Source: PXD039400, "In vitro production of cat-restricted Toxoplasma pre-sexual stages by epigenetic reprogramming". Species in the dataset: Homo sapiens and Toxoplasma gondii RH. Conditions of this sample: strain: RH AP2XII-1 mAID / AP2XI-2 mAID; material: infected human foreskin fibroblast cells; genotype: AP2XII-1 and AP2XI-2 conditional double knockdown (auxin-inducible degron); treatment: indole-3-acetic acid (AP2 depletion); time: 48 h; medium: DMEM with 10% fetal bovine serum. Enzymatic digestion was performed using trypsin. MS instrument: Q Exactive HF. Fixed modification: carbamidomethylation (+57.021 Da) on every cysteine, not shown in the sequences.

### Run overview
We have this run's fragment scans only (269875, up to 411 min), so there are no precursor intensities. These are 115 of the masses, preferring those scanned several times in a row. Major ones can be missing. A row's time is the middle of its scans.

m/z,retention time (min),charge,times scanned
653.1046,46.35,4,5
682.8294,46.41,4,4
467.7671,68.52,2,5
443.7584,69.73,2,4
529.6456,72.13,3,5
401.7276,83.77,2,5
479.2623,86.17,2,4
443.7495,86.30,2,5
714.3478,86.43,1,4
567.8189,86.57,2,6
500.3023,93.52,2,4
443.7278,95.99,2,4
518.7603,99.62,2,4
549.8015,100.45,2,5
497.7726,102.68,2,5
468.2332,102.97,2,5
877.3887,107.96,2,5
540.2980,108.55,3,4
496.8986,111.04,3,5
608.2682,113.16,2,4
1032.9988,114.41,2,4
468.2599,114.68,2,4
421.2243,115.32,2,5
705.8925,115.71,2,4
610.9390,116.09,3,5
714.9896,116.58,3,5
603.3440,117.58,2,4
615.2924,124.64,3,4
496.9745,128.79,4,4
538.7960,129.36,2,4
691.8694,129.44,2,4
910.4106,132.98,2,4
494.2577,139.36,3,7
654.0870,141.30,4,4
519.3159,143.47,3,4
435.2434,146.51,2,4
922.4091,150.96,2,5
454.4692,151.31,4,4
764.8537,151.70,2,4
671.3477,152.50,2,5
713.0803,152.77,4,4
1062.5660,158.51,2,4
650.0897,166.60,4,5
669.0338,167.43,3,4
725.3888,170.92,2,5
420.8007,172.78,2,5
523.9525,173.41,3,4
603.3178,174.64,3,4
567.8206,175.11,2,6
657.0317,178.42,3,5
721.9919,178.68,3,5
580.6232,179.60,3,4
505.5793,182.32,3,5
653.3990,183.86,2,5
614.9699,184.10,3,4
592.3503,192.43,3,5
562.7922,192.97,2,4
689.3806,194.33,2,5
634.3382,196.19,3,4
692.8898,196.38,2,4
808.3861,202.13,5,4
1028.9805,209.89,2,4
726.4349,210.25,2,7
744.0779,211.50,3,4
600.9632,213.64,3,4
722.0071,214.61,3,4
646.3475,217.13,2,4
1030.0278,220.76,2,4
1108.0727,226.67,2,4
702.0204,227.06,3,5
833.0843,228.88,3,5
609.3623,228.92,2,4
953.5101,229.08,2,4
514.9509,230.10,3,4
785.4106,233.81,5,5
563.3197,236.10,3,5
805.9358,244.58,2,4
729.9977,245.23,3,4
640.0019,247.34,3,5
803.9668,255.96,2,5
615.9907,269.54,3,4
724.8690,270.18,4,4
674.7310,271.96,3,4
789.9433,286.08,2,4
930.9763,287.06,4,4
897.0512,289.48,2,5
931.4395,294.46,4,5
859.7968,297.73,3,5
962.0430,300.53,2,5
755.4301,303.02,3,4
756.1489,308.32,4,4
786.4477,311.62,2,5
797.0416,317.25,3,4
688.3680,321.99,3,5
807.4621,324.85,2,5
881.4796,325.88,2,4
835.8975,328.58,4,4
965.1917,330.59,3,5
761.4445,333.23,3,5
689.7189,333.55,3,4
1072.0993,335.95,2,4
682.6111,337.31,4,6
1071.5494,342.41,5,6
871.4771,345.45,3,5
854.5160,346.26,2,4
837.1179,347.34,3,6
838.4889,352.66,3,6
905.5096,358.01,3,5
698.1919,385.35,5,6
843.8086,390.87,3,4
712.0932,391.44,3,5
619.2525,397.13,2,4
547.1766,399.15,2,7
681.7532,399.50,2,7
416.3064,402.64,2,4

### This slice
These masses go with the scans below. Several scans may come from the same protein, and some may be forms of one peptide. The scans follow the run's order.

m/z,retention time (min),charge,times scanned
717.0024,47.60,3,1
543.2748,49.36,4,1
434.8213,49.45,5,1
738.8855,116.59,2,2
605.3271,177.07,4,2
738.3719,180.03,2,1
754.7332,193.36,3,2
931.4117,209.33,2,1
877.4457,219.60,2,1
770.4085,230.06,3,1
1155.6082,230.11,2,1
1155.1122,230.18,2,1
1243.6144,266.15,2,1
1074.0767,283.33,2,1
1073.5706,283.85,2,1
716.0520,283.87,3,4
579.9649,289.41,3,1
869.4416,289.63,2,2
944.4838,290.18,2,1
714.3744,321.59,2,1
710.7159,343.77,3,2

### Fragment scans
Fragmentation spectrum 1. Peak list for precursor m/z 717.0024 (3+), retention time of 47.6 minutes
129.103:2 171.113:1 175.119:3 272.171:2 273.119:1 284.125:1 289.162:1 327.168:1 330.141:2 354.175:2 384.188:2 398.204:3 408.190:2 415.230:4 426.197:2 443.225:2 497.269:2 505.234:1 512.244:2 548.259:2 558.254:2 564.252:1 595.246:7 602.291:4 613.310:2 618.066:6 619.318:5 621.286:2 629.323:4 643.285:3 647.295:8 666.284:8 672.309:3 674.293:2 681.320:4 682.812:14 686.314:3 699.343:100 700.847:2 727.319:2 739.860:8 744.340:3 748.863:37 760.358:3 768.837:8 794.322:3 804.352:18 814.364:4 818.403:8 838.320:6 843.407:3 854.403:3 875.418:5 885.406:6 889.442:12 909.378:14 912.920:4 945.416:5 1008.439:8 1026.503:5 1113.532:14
Peak identities: b2 at 171.113, y1 at 175.119, internal SNA at 273.119, internal DAP at 284.125, y2 at 289.162, internal GSNA at 330.141, b4-H2O at 354.175, a5 at 415.230, b5-NH3 at 426.197, b5 at 443.225, y4 at 505.234, internal PSSHAD at 595.246, y5 at 602.291, y12²⁺ at 647.295, y13²⁺ at 682.812, y6 at 699.343, y15²⁺ at 768.837, y16²⁺ at 804.352, y7 at 814.364, y8 at 885.406
Proposed sequence: LGSNAVAGDAPSSHADPPSENR, confident
Protein: WD domain, G-beta repeat-containing protein (BN1205_021140, B9Q479, Toxoplasma gondii)

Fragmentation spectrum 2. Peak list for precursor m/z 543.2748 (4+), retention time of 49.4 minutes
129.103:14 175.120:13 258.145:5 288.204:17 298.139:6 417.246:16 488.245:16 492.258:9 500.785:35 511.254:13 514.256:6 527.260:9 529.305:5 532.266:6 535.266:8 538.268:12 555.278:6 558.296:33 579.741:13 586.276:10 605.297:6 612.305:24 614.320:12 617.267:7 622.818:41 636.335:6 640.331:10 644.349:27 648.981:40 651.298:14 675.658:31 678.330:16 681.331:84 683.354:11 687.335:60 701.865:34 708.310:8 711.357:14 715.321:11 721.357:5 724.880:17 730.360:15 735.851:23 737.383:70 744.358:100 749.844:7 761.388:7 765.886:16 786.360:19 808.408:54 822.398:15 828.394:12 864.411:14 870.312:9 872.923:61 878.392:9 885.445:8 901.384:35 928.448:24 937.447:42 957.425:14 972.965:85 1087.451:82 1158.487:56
Peak identities: y1 at 175.120, internal EK at 258.145, y2 at 288.204, internal PAE at 298.139, y3 at 417.246, y8²⁺ at 500.785, y17⁴⁺ at 511.254, y4-H2O at 514.256, y4 at 532.266, b5 at 555.278, y9²⁺ at 558.296, y5-NH3 at 614.320, y10²⁺ at 622.818, y16³⁺ at 648.981, y11-H2O²⁺ at 678.330, y17³⁺ at 681.331, y11²⁺ at 687.335, y12-NH3²⁺ at 735.851, y12²⁺ at 744.358, y13²⁺ at 808.408, y14-NH3²⁺ at 864.411, y14²⁺ at 872.923, y15-H2O²⁺ at 928.448, y15²⁺ at 937.447, y16²⁺ at 972.965
Proposed sequence: KPAEEKNEEDVNRVDELR, confident
Protein: 26S proteasome regulatory subunit 4 homolog (BN1205_085800, B9Q1S5, Toxoplasma gondii)

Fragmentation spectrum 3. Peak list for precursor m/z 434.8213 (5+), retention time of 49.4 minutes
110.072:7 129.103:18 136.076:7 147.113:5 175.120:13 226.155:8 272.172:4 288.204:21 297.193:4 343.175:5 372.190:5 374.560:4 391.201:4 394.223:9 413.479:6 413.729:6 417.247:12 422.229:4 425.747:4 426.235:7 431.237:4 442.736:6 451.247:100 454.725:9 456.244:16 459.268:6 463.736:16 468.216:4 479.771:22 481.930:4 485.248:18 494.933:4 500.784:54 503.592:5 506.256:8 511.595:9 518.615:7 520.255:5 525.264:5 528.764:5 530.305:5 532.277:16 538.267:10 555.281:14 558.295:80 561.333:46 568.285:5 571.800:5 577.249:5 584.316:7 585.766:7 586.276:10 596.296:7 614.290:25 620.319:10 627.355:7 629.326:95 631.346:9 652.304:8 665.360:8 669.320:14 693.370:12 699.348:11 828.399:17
Same neutral mass as scan 2, in a different charge state and at about the same time. Recurring here: that scan's b5, y1, y2, y3, y4, y8²⁺ and y9²⁺.
Peak identities: y1 at 175.120, b2 at 226.155, y2 at 288.204, b3 at 297.193, internal EKN at 372.190, y6²⁺ at 394.223, y3 at 417.247, b4 at 426.235, y7-NH3²⁺ at 442.736, y7²⁺ at 451.247, b8-H2O²⁺ at 454.725, b8²⁺ at 463.736, internal DVNR at 485.248, y8²⁺ at 500.784, y4 at 532.277, b5 at 555.281, y9²⁺ at 558.295, b10-NH3²⁺ at 577.249, b10²⁺ at 585.766, y5 at 631.346, b6-H2O at 665.360, internal PAEEKN at 669.320
Proposed sequence: KPAEEKNEEDVNRVDELR, confident
Protein: 26S proteasome regulatory subunit 4 homolog (BN1205_085800, B9Q1S5, Toxoplasma gondii)

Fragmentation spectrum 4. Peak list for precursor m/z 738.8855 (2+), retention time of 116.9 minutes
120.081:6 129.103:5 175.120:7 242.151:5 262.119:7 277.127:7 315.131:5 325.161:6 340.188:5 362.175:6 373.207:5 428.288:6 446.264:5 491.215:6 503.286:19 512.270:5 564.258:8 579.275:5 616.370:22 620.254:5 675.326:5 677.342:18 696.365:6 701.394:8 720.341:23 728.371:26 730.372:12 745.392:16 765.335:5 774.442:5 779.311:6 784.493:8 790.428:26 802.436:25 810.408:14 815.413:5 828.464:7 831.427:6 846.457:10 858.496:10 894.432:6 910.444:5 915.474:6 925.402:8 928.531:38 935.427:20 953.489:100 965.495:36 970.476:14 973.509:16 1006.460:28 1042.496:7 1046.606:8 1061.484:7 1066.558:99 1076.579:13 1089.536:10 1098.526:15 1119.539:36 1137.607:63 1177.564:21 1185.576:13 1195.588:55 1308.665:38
Peak identities: y1-H2O at 129.103, internal PLE at 340.188, y4 at 446.264, y5 at 503.286, b5 at 512.270, y6 at 616.370, b6 at 675.326, b7-H2O at 728.371, precursor-NH3²⁺ at 730.372, y8 at 802.436, y9 at 965.495, y10 at 1066.558, y11-H2O at 1177.564, y11 at 1195.588, y12 at 1308.665
Proposed sequence: APLETYADIGGLEK, confident
Protein: 26S proteasome regulatory subunit 4 homolog (BN1205_085800, B9Q1S5, Toxoplasma gondii)

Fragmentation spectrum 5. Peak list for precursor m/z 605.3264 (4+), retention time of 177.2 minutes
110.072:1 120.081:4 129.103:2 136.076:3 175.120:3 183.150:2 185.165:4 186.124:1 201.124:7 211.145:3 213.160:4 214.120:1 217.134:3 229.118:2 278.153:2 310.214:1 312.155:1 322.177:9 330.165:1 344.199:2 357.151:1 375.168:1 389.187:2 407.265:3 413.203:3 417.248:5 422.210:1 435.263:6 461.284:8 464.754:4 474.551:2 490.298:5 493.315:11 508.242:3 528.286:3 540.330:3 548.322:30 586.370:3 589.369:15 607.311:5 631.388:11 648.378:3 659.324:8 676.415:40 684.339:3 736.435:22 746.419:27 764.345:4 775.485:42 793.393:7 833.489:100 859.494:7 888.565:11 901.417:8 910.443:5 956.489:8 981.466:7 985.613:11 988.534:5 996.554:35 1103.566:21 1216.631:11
Peak identities: imm H at 110.072, imm F at 120.081, y1 at 175.120, b6²⁺ at 330.165, b8-H2O²⁺ at 413.203, b8²⁺ at 422.210, y4 at 461.284, b10²⁺ at 528.286, y6 at 631.388, b6 at 659.324, y7 at 746.419, y8 at 859.494, b9 at 956.489, y9 at 988.534, y10 at 1103.566, y11 at 1216.631
Proposed sequence: LAHEHAPSIVFIDEIDAVGTKR, confident
Protein: 26S proteasome regulatory subunit 4 homolog (BN1205_085800, B9Q1S5, Toxoplasma gondii)

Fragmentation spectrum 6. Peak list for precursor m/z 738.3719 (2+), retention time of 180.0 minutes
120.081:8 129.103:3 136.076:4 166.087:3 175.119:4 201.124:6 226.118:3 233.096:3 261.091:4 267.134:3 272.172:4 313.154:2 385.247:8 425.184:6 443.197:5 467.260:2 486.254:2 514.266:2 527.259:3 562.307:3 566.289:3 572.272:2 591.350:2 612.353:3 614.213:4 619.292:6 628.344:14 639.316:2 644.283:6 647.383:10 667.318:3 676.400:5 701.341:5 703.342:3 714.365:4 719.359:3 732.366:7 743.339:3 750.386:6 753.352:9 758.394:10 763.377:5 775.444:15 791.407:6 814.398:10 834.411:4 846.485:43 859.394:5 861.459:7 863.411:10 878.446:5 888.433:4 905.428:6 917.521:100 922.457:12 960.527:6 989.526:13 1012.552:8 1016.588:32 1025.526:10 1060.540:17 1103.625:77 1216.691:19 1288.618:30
Peak identities: imm Y at 136.076, y1 at 175.119, b3 at 226.118, b5 at 467.260, b7-H2O at 667.318, y7 at 791.407, y8-NH3 at 905.428, y8 at 922.457
Proposed sequence: APGLQSMPGEYVAR, fairly confident
Protein: Isoform 2 of Homeobox protein Meis1 (MEIS1, O00470-2, Homo sapiens)
Probably mixed in: EMLSVAAQYVLPR [z=2] - b2 at 261.091, y2 at 272.172, y6 at 775.444, y7 at 846.485, y8 at 917.521, y9 at 1016.588, y10 at 1103.625

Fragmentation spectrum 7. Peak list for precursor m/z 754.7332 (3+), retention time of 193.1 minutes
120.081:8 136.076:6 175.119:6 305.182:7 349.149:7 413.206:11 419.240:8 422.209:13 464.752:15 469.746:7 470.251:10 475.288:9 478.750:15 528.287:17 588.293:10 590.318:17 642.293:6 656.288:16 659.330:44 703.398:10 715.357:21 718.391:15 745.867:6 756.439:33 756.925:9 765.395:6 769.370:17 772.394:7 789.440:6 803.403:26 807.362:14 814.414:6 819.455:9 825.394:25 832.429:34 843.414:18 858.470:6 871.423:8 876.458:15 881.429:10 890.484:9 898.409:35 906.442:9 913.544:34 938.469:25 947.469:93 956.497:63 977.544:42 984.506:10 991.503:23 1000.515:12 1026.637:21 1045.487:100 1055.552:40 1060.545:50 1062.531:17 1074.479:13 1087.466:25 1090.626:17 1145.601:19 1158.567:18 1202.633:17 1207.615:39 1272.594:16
Compared with scan 5, the neutral mass is about 156.10 Da lighter. The peaks in common include scan 5's b6, b8²⁺, b9 and b10²⁺. Moved by the same mass: that scan's y4 to 305.182 (y3 here), y6 to 475.288 (y5 here), y7 to 590.318 (y6 here), y8 to 703.398 (y7 here), y9 to 832.429 (y8 here).
Peak identities: imm F at 120.081, y3 at 305.182, b8-H2O²⁺ at 413.206, b8²⁺ at 422.209, b9-H2O²⁺ at 469.746, y5 at 475.288, b9²⁺ at 478.750, b10²⁺ at 528.287, b5 at 588.293, y6 at 590.318, b6 at 659.330, y7 at 703.398, b8-H2O at 825.394, y8 at 832.429, b8 at 843.414, b9-H2O at 938.469, y9 at 947.469, b9 at 956.497, b10 at 1055.552, y10 at 1060.545, b11 at 1202.633, y11 at 1207.615
Proposed sequence: LAHEHAPSIVFIDEIDAVGTK, confident
Protein: 26S proteasome regulatory subunit 4 homolog (BN1205_085800, B9Q1S5, Toxoplasma gondii)
Probably mixed in: ISYHGSCPQGLADSAWIPFR [z=3] - y1 at 175.119, y3 at 419.240, y6 at 789.440, y8 at 991.503, y9 at 1062.531, b10 at 1087.466

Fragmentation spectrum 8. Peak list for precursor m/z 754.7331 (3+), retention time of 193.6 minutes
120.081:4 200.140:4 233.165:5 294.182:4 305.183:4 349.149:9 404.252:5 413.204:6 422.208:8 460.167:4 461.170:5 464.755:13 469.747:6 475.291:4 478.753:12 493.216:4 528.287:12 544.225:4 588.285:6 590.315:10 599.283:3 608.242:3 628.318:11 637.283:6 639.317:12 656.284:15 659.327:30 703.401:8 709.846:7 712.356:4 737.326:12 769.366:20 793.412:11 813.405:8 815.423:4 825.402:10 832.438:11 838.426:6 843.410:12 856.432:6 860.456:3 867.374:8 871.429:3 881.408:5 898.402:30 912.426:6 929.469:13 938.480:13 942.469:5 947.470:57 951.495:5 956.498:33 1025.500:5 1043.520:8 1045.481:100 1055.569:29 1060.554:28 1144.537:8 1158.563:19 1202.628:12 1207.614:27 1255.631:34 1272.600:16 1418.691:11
The same precursor as scan 7. Shared peaks include scan 7's y3, y5, y6, y7, y8, y9, y10 and y11.
Peak identities: imm F at 120.081, y3 at 305.183, y4 at 404.252, b8-H2O²⁺ at 413.204, b8²⁺ at 422.208, b9-H2O²⁺ at 469.747, y5 at 475.291, b9²⁺ at 478.753, b10²⁺ at 528.287, b5 at 588.285, y6 at 590.315, b6 at 659.327, y7 at 703.401, y8-NH3 at 815.423, b8-H2O at 825.402, y8 at 832.438, b8 at 843.410, y9-H2O at 929.469, b9-H2O at 938.480, y9 at 947.470, b9 at 956.498, y10-NH3 at 1043.520, b10 at 1055.569, y10 at 1060.554, b11 at 1202.628, y11 at 1207.614
Proposed sequence: LAHEHAPSIVFIDEIDAVGTK, confident
Protein: 26S proteasome regulatory subunit 4 homolog (BN1205_085800, B9Q1S5, Toxoplasma gondii)

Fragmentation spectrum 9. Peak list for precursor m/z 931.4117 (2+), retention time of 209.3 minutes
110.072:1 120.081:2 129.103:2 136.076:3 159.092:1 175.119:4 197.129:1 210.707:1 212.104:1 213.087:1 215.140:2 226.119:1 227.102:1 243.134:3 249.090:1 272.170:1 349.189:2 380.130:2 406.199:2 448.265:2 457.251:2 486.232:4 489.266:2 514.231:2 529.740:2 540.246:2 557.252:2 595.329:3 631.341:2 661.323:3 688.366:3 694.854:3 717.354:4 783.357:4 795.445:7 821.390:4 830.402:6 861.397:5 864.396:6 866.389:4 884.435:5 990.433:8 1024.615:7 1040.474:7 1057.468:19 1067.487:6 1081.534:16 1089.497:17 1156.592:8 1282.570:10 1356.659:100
Peak identities: imm F at 120.081, y1-H2O at 129.103, b2 at 249.090, y3 at 349.189, b3 at 380.130, y4 at 448.265, y5 at 595.329, y9 at 1081.534
Proposed sequence: M[+15.9949]TMADDVDLEEFVMAK via the M+1 peak, leaning; else MTM[+15.9949]ADDVDLEEFVMAK via the M+1 peak, doubtful
Too few site-determining ions to place the modification firmly.
Protein: 26S proteasome regulatory subunit 4 homolog (BN1205_085800, B9Q1S5, Toxoplasma gondii)

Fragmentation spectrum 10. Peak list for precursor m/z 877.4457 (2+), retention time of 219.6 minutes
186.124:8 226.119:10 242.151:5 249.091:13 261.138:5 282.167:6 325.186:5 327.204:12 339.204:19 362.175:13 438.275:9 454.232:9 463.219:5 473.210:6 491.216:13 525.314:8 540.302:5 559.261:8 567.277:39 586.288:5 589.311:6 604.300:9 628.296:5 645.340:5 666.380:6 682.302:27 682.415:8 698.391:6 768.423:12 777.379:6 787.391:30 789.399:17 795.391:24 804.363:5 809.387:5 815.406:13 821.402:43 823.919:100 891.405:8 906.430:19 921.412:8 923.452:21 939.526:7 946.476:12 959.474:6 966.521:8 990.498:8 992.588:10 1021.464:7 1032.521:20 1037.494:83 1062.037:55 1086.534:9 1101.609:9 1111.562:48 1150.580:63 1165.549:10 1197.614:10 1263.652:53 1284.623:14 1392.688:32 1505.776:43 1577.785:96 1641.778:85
Peak identities: b2 at 249.091, b3 at 362.175, a4 at 463.219, b4-H2O at 473.210, b4 at 491.216, b5-CH4SO at 540.302, y5 at 567.277, b5-H2O at 586.288, b5 at 604.300, y6 at 682.302, y7-H2O at 777.379, y7 at 795.391, y8-NH3 at 906.430, y8 at 923.452, b8 at 959.474, y9 at 1037.494, y10 at 1150.580, y11 at 1263.652, y12 at 1392.688, y13 at 1505.776
Proposed sequence: TM[+15.9949]LELLNQLDGFESK, fairly confident
Protein: 26S proteasome regulatory subunit 4 homolog (BN1205_085800, B9Q1S5, Toxoplasma gondii)

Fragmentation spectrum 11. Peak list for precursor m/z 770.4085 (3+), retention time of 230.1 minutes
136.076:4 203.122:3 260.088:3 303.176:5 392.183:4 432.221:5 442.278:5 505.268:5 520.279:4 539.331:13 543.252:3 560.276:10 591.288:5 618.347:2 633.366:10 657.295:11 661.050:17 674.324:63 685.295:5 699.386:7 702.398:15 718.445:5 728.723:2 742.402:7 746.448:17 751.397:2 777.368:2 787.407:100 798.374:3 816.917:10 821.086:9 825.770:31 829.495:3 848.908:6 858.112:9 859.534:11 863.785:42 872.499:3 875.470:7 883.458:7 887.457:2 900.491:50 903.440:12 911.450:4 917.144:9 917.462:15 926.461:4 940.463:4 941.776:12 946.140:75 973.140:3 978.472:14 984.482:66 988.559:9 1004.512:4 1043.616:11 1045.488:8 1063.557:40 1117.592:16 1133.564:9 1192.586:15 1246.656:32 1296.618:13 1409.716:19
Peak identities: imm Y at 136.076, y2 at 303.176, internal DYL at 392.183, y3 at 432.221, internal DYLL at 505.268, b4 at 520.279, y4-NH3 at 543.252, y4 at 560.276, b5 at 633.366, y5-NH3 at 657.295, y5 at 674.324, a6 at 718.445, b6 at 746.448, y6 at 787.407, b7 at 859.534, b14²⁺ at 875.470, y7-NH3 at 883.458, y7 at 900.491, b8 at 988.559, y8 at 1063.557, y9 at 1192.586, b10 at 1246.656, b11 at 1409.716
Proposed sequence: IKDYLLLEEEYILNQEQR, confident
Protein: 26S proteasome regulatory subunit 4 homolog (BN1205_085800, B9Q1S5, Toxoplasma gondii)

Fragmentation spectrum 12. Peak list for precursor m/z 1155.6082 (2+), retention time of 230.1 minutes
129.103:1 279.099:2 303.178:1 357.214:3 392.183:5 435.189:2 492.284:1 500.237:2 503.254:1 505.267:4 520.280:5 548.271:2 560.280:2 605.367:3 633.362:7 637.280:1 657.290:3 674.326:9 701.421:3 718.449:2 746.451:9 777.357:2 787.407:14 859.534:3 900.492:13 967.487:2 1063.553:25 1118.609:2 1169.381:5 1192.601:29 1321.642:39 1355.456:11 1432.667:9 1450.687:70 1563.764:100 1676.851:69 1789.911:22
Peak identities: internal DY at 279.099, y2 at 303.178, b3 at 357.214, internal DYL at 392.183, a4 at 492.284, b4-NH3 at 503.254, internal DYLL at 505.267, b4 at 520.280, y4 at 560.280, a5 at 605.367, b5 at 633.362, y5-NH3 at 657.290, y5 at 674.326, a6 at 718.449, b6 at 746.451, y6 at 787.407, b7 at 859.534, y7 at 900.492, y8 at 1063.553, y9 at 1192.601, y10 at 1321.642, y11-H2O at 1432.667, y11 at 1450.687, y12 at 1563.764, y13 at 1676.851
Proposed sequence: IKDYLLLEEEYILNQEQR via the M+1 peak, confident
Protein: 26S proteasome regulatory subunit 4 homolog (BN1205_085800, B9Q1S5, Toxoplasma gondii)

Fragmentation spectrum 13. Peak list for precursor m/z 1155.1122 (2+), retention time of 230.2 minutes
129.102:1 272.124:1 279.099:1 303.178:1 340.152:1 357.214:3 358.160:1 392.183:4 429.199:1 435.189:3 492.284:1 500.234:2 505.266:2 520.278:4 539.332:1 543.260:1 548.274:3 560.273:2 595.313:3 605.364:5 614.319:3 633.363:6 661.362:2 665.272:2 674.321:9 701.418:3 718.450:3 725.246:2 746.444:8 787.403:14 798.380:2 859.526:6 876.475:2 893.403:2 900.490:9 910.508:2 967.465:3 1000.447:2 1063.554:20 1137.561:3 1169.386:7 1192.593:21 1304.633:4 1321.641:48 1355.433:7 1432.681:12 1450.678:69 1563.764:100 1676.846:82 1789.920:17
The same neutral mass as scan 11, in a different charge state and at about the same time. The peaks in common include that scan's b7, y2, y4, y5, y6, y7, y8 and y9.
Peak identities: internal DY at 279.099, y2 at 303.178, b3 at 357.214, internal DYL at 392.183, a4 at 492.284, internal DYLL at 505.266, b4 at 520.278, y4 at 560.273, a5 at 605.364, b5 at 633.363, y5 at 674.321, a6 at 718.450, b6 at 746.444, y6 at 787.403, b7 at 859.526, y7 at 900.490, y8 at 1063.554, y9 at 1192.593, y10 at 1321.641, y11-H2O at 1432.681, y11 at 1450.678, y12 at 1563.764, y13 at 1676.846, y14 at 1789.920
Proposed sequence: IKDYLLLEEEYILNQEQR, confident
Protein: 26S proteasome regulatory subunit 4 homolog (BN1205_085800, B9Q1S5, Toxoplasma gondii)

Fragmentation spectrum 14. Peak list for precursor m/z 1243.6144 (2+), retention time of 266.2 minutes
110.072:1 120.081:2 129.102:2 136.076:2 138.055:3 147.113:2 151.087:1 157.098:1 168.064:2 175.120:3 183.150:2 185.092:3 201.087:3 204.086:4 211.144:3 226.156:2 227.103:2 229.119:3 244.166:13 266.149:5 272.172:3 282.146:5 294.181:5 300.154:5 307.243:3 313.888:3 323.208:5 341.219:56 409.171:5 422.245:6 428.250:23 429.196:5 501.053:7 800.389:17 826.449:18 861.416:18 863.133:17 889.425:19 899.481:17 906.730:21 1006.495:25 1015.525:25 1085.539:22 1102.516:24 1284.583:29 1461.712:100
Peak identities: imm H at 110.072, imm F at 120.081, y1-H2O at 129.102, y1 at 147.113, internal SP-CO at 157.098, internal PL-CO at 183.150, internal SP at 185.092, b2 at 201.087, internal PL at 211.144, y2-H2O at 226.156, internal PE at 227.103, internal VE at 229.119, y2 at 244.166, b3-H2O at 282.146, b3 at 300.154, y3-H2O at 323.208, y3 at 341.219, y4 at 428.250, b4 at 429.196, b9-H2O at 1006.495, y13 at 1461.712
Proposed sequence: EAVEFPLTHPEFFDDIGISPPK via the M+1 peak, fairly confident
Protein: 26S proteasome regulatory subunit 4 homolog (BN1205_085800, B9Q1S5, Toxoplasma gondii)

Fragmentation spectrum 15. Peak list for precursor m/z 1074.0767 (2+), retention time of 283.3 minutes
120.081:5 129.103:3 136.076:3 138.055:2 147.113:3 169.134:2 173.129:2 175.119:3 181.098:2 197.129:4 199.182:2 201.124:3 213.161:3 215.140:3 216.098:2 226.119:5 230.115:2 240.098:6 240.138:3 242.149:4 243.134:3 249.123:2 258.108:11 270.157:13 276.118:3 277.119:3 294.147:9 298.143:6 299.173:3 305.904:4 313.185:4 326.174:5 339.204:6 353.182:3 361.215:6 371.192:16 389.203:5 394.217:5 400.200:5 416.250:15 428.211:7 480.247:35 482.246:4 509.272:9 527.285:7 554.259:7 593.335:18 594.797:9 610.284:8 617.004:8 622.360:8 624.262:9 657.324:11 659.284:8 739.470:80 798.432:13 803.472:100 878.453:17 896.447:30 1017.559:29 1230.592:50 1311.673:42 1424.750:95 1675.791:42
Peak identities: y1-H2O at 129.103, y1 at 147.113, b3-H2O at 258.108, b3 at 276.118, y2-NH3 at 277.119, y2 at 294.147, b4-H2O at 371.192, b4 at 389.203, y4-CH4SO at 416.250, y4 at 480.247, b6-H2O at 527.285, y5 at 593.335, y7-CH4SO at 739.470, y7 at 803.472, y9 at 1017.559, y12-CH4SO at 1311.673
Proposed sequence: TSSIVGILNDEVDPLISVM[+15.9949]K via the M+1 peak, fairly confident
Protein: 26S proteasome regulatory subunit 4 homolog (BN1205_085800, B9Q1S5, Toxoplasma gondii)

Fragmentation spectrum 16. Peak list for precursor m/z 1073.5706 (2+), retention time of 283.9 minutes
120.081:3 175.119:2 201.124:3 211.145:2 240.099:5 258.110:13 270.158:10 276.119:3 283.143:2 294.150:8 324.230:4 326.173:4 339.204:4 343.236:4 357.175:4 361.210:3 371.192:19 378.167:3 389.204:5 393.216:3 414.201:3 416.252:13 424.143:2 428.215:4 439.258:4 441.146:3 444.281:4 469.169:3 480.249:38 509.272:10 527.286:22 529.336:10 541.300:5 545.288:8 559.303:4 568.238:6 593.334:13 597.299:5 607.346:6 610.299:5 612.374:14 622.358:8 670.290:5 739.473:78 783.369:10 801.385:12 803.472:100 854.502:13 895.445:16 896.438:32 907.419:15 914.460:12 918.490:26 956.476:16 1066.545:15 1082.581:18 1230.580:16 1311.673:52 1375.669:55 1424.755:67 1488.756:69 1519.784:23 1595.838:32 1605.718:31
Peak identities: b3-H2O at 258.110, b3 at 276.119, y2 at 294.150, internal PLI at 324.230, internal DPL at 326.173, a4 at 361.210, b4-H2O at 371.192, b4 at 389.204, y3 at 393.216, y4-CH4SO at 416.252, internal DPLI at 439.258, y4 at 480.249, b6-H2O at 527.286, y5-CH4SO at 529.336, b6 at 545.288, y5 at 593.334, y7-CH4SO at 739.473, y7 at 803.472, y8-CH4SO at 854.502, y8 at 918.490, y12-CH4SO at 1311.673, y12 at 1375.669, y13-CH4SO at 1424.755, y13 at 1488.756
Proposed sequence: TSSIVGILNDEVDPLISVM[+15.9949]K, confident
Protein: 26S proteasome regulatory subunit 4 homolog (BN1205_085800, B9Q1S5, Toxoplasma gondii)

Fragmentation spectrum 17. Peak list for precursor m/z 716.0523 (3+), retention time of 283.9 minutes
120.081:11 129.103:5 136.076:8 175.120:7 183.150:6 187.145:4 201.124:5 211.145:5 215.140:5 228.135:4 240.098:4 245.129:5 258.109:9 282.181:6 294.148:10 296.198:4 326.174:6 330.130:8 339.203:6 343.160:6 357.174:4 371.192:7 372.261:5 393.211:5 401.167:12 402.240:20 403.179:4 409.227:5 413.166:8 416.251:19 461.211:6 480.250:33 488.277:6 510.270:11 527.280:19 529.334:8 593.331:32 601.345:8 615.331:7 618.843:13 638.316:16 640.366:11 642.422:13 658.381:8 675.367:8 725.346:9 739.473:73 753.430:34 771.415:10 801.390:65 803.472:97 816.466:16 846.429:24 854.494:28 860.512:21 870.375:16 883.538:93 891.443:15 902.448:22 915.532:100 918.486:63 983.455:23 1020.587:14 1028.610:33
The same neutral mass as scan 16, in a different charge state and at about the same time. Shared peaks include that scan's y2, y3, y4, y5, y7 and y8.
Peak identities: y1-H2O at 129.103, b3-H2O at 258.109, y2 at 294.148, internal DPL at 326.174, internal LND at 343.160, b4-H2O at 371.192, y3 at 393.211, y7²⁺ at 402.240, y4-CH4SO at 416.251, y4 at 480.250, b5 at 488.277, b6-H2O at 527.280, y5-CH4SO at 529.334, y5 at 593.331, b7-H2O at 640.366, y6-CH4SO at 642.422, b7 at 658.381, y7-CH4SO at 739.473, y7 at 803.472, y8-CH4SO at 854.494, y8 at 918.486
Proposed sequence: TSSIVGILNDEVDPLISVM[+15.9949]K, fairly confident
Protein: 26S proteasome regulatory subunit 4 homolog (BN1205_085800, B9Q1S5, Toxoplasma gondii)

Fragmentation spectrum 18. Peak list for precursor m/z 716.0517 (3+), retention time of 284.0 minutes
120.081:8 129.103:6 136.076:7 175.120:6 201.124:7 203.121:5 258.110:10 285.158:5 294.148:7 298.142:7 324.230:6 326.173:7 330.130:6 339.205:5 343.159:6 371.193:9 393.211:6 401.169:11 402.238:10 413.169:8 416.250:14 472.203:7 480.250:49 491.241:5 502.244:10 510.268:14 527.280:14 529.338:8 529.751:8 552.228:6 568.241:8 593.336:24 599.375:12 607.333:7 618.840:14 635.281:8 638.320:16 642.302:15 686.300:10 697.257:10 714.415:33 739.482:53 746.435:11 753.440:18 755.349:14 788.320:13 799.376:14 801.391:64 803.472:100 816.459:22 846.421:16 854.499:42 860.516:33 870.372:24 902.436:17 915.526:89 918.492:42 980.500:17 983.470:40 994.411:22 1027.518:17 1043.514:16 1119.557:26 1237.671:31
The same precursor as scan 17 and at about the same time. Shared peaks include scan 17's y2, y3, y4, y5, y7, y7²⁺ and y8.
Peak identities: y1-H2O at 129.103, b3-H2O at 258.110, y2 at 294.148, internal PLI at 324.230, internal DPL at 326.173, internal LND at 343.159, b4-H2O at 371.193, y3 at 393.211, y7²⁺ at 402.238, y4-CH4SO at 416.250, internal LNDE at 472.203, y4 at 480.250, b6-H2O at 527.280, y5-CH4SO at 529.338, y5 at 593.336, b8-H2O at 753.440, y7 at 803.472, y8-CH4SO at 854.499, y8 at 918.492
Proposed sequence: TSSIVGILNDEVDPLISVM[+15.9949]K, fairly confident
Protein: 26S proteasome regulatory subunit 4 homolog (BN1205_085800, B9Q1S5, Toxoplasma gondii)

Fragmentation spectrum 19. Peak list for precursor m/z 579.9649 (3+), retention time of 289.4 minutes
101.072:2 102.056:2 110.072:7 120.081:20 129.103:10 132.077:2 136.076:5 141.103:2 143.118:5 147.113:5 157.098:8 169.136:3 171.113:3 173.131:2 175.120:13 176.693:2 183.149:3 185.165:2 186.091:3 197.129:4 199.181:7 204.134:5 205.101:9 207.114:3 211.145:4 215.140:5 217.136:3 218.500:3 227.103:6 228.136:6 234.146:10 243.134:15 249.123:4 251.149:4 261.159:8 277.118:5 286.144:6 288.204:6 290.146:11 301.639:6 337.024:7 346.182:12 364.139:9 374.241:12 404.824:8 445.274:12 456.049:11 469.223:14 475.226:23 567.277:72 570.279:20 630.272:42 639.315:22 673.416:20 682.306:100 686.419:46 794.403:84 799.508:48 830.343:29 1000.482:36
Peak identities: imm Q at 101.072, imm E at 102.056, imm F at 120.081, y1-H2O at 129.103, y1 at 147.113, a2 at 205.101, y2 at 234.146, b3 at 346.182, b4 at 475.226, y5 at 567.277, y6 at 682.306
Proposed sequence: TMLELLNQLDGFESK, fairly confident
Protein: 26S proteasome regulatory subunit 4 homolog (BN1205_085800, B9Q1S5, Toxoplasma gondii)

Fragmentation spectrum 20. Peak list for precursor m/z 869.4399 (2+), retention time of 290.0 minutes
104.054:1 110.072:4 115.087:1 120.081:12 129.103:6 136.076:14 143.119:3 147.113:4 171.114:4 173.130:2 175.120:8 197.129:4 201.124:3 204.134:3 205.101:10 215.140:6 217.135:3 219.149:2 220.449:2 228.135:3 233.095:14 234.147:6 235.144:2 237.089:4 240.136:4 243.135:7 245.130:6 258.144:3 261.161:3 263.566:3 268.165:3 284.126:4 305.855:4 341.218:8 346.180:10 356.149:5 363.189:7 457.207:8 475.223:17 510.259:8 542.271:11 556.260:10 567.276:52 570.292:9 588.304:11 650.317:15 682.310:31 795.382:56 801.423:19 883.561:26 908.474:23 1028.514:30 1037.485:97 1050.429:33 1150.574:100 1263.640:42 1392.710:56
Same neutral mass as scan 19, in a different charge state. Recurring here: that scan's b3, b4, y1, y2, y5 and y6.
Peak identities: imm M at 104.054, imm F at 120.081, y1-H2O at 129.103, y1 at 147.113, a2 at 205.101, internal LE-CO at 215.140, internal ML-CO at 217.135, internal LN at 228.135, b2 at 233.095, y2 at 234.147, internal LE at 243.135, internal ML at 245.130, internal LLN at 341.218, b3 at 346.180, y3 at 363.189, b4-H2O at 457.207, b4 at 475.223, y4 at 510.259, y5 at 567.276, b5-H2O at 570.292, b5 at 588.304, y6 at 682.310, y7 at 795.382, y9 at 1037.485, y10 at 1150.574, y11 at 1263.640, y12 at 1392.710
Proposed sequence: TMLELLNQLDGFESK, confident
Protein: 26S proteasome regulatory subunit 4 homolog (BN1205_085800, B9Q1S5, Toxoplasma gondii)

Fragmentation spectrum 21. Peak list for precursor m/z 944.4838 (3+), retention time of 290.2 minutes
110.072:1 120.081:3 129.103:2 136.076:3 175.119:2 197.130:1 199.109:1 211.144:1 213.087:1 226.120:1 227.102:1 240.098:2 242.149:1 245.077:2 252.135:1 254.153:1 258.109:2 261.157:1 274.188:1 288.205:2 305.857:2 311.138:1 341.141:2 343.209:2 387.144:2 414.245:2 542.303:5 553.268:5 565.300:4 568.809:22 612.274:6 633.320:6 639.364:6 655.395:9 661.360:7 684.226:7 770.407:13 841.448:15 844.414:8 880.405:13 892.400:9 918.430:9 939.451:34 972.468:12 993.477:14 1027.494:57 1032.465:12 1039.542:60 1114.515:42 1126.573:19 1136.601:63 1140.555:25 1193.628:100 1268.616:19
Peak identities: imm H at 110.072, imm F at 120.081, y1 at 175.119, internal PT at 199.109, internal QE-H2O at 240.098, internal IQ at 242.149, b2 at 245.077, internal GPP at 252.135, internal QE at 258.109, y3 at 343.209, y4 at 414.245, y5 at 542.303, b6-H2O at 553.268, y11²⁺ at 568.809, y6 at 655.395, y7 at 770.407, y8 at 841.448, y10 at 1039.542, y11 at 1136.601, b11 at 1140.555, y12 at 1193.628, b12 at 1268.616
Proposed sequence: EDIAAAITHAFQQEIGPPTADIQAPAR, confident
Protein: Peptidase M16 inactive domain-containing protein (TGVEG_253890, V4YPW3, Toxoplasma gondii)

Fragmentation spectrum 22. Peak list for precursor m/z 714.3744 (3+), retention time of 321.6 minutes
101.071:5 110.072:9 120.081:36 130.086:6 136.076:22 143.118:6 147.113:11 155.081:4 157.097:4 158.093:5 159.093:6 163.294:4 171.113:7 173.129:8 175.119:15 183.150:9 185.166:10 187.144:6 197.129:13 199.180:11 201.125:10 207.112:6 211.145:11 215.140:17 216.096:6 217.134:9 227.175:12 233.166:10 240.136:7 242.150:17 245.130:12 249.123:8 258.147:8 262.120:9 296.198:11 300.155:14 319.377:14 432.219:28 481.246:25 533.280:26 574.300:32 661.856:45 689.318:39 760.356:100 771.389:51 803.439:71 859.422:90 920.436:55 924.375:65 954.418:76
Peak identities: -
Proposed sequence: none found

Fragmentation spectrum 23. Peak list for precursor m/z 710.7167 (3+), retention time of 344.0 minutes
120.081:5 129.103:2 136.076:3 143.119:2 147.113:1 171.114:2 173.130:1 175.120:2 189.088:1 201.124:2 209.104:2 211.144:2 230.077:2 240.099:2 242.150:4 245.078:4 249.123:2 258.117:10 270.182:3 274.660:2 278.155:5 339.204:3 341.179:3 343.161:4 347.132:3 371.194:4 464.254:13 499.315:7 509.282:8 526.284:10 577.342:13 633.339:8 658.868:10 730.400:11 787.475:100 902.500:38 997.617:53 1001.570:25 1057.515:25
Relative to scan 16, the neutral mass is about 16.00 Da lighter. Shifted by that mass: that scan's y2 to 278.155, y4 to 464.254, y5 to 577.342, y7 to 787.475, y8 to 902.500.
Peak identities: y1-H2O at 129.103, internal GI-CO at 143.119, y1 at 147.113, internal GI at 171.114, internal SI-CO at 173.130, b2 at 189.088, internal SI at 201.124, internal PL at 211.144, internal ND at 230.077, internal DE at 245.078, internal IVG at 270.182, y2 at 278.155, internal LND at 343.161, b4-H2O at 371.194, y4 at 464.254, y5 at 577.342, y7 at 787.475, y8 at 902.500, y9 at 1001.570
Proposed sequence: TSSIVGILNDEVDPLISVMK, fairly confident
Protein: 26S proteasome regulatory subunit 4 homolog (BN1205_085800, B9Q1S5, Toxoplasma gondii)

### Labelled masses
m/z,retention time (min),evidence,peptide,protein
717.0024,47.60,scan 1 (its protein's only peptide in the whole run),LGSNAVAGDAPSSHADPPSENR,"WD domain, G-beta repeat-containing protein (B9Q479) (rests on one peptide)"
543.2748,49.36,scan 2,KPAEEKNEEDVNRVDELR,26S proteasome regulatory subunit 4 homolog (B9Q1S5)
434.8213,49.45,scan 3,KPAEEKNEEDVNRVDELR,26S proteasome regulatory subunit 4 homolog (B9Q1S5)
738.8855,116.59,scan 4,APLETYADIGGLEK,26S proteasome regulatory subunit 4 homolog (B9Q1S5)
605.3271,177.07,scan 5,LAHEHAPSIVFIDEIDAVGTKR,26S proteasome regulatory subunit 4 homolog (B9Q1S5)
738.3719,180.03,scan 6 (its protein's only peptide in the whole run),APGLQSMPGEYVAR,MEIS1 (rests on one peptide)
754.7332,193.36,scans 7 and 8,LAHEHAPSIVFIDEIDAVGTK,26S proteasome regulatory subunit 4 homolog (B9Q1S5)
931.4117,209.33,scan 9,M[+15.9949]TMADDVDLEEFVMAK via the M+1 peak (site uncertain),26S proteasome regulatory subunit 4 homolog (B9Q1S5)
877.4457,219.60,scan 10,TM[+15.9949]LELLNQLDGFESK,26S proteasome regulatory subunit 4 homolog (B9Q1S5)
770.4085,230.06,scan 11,IKDYLLLEEEYILNQEQR,26S proteasome regulatory subunit 4 homolog (B9Q1S5)
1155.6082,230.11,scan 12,IKDYLLLEEEYILNQEQR via the M+1 peak,26S proteasome regulatory subunit 4 homolog (B9Q1S5)
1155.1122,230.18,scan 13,IKDYLLLEEEYILNQEQR,26S proteasome regulatory subunit 4 homolog (B9Q1S5)
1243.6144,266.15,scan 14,EAVEFPLTHPEFFDDIGISPPK via the M+1 peak,26S proteasome regulatory subunit 4 homolog (B9Q1S5)
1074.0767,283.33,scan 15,TSSIVGILNDEVDPLISVM[+15.9949]K via the M+1 peak,26S proteasome regulatory subunit 4 homolog (B9Q1S5)
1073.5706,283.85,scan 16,TSSIVGILNDEVDPLISVM[+15.9949]K,26S proteasome regulatory subunit 4 homolog (B9Q1S5)
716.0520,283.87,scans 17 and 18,TSSIVGILNDEVDPLISVM[+15.9949]K,26S proteasome regulatory subunit 4 homolog (B9Q1S5)
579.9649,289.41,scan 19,TMLELLNQLDGFESK,26S proteasome regulatory subunit 4 homolog (B9Q1S5)
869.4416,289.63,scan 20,TMLELLNQLDGFESK,26S proteasome regulatory subunit 4 homolog (B9Q1S5)
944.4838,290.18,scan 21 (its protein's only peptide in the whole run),EDIAAAITHAFQQEIGPPTADIQAPAR,Peptidase M16 inactive domain-containing protein (V4YPW3) (rests on one peptide)
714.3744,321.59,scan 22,not assigned,-
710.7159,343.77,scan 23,TSSIVGILNDEVDPLISVMK,26S proteasome regulatory subunit 4 homolog (B9Q1S5)

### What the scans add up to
- Scans 2, 3, 4, 5, 7, 8, 9, 10, 11, 12, 13, 14, 15, 16, 17, 18, 19, 20 and 23: 9 peptides of 26S proteasome regulatory subunit 4 homolog (BN1205_085800, B9Q1S5, Toxoplasma gondii). These scans cover residues 69-104, 157-176, 180-193, 200-221, 274-295, 309-323 and 373-388 of its 441 residues.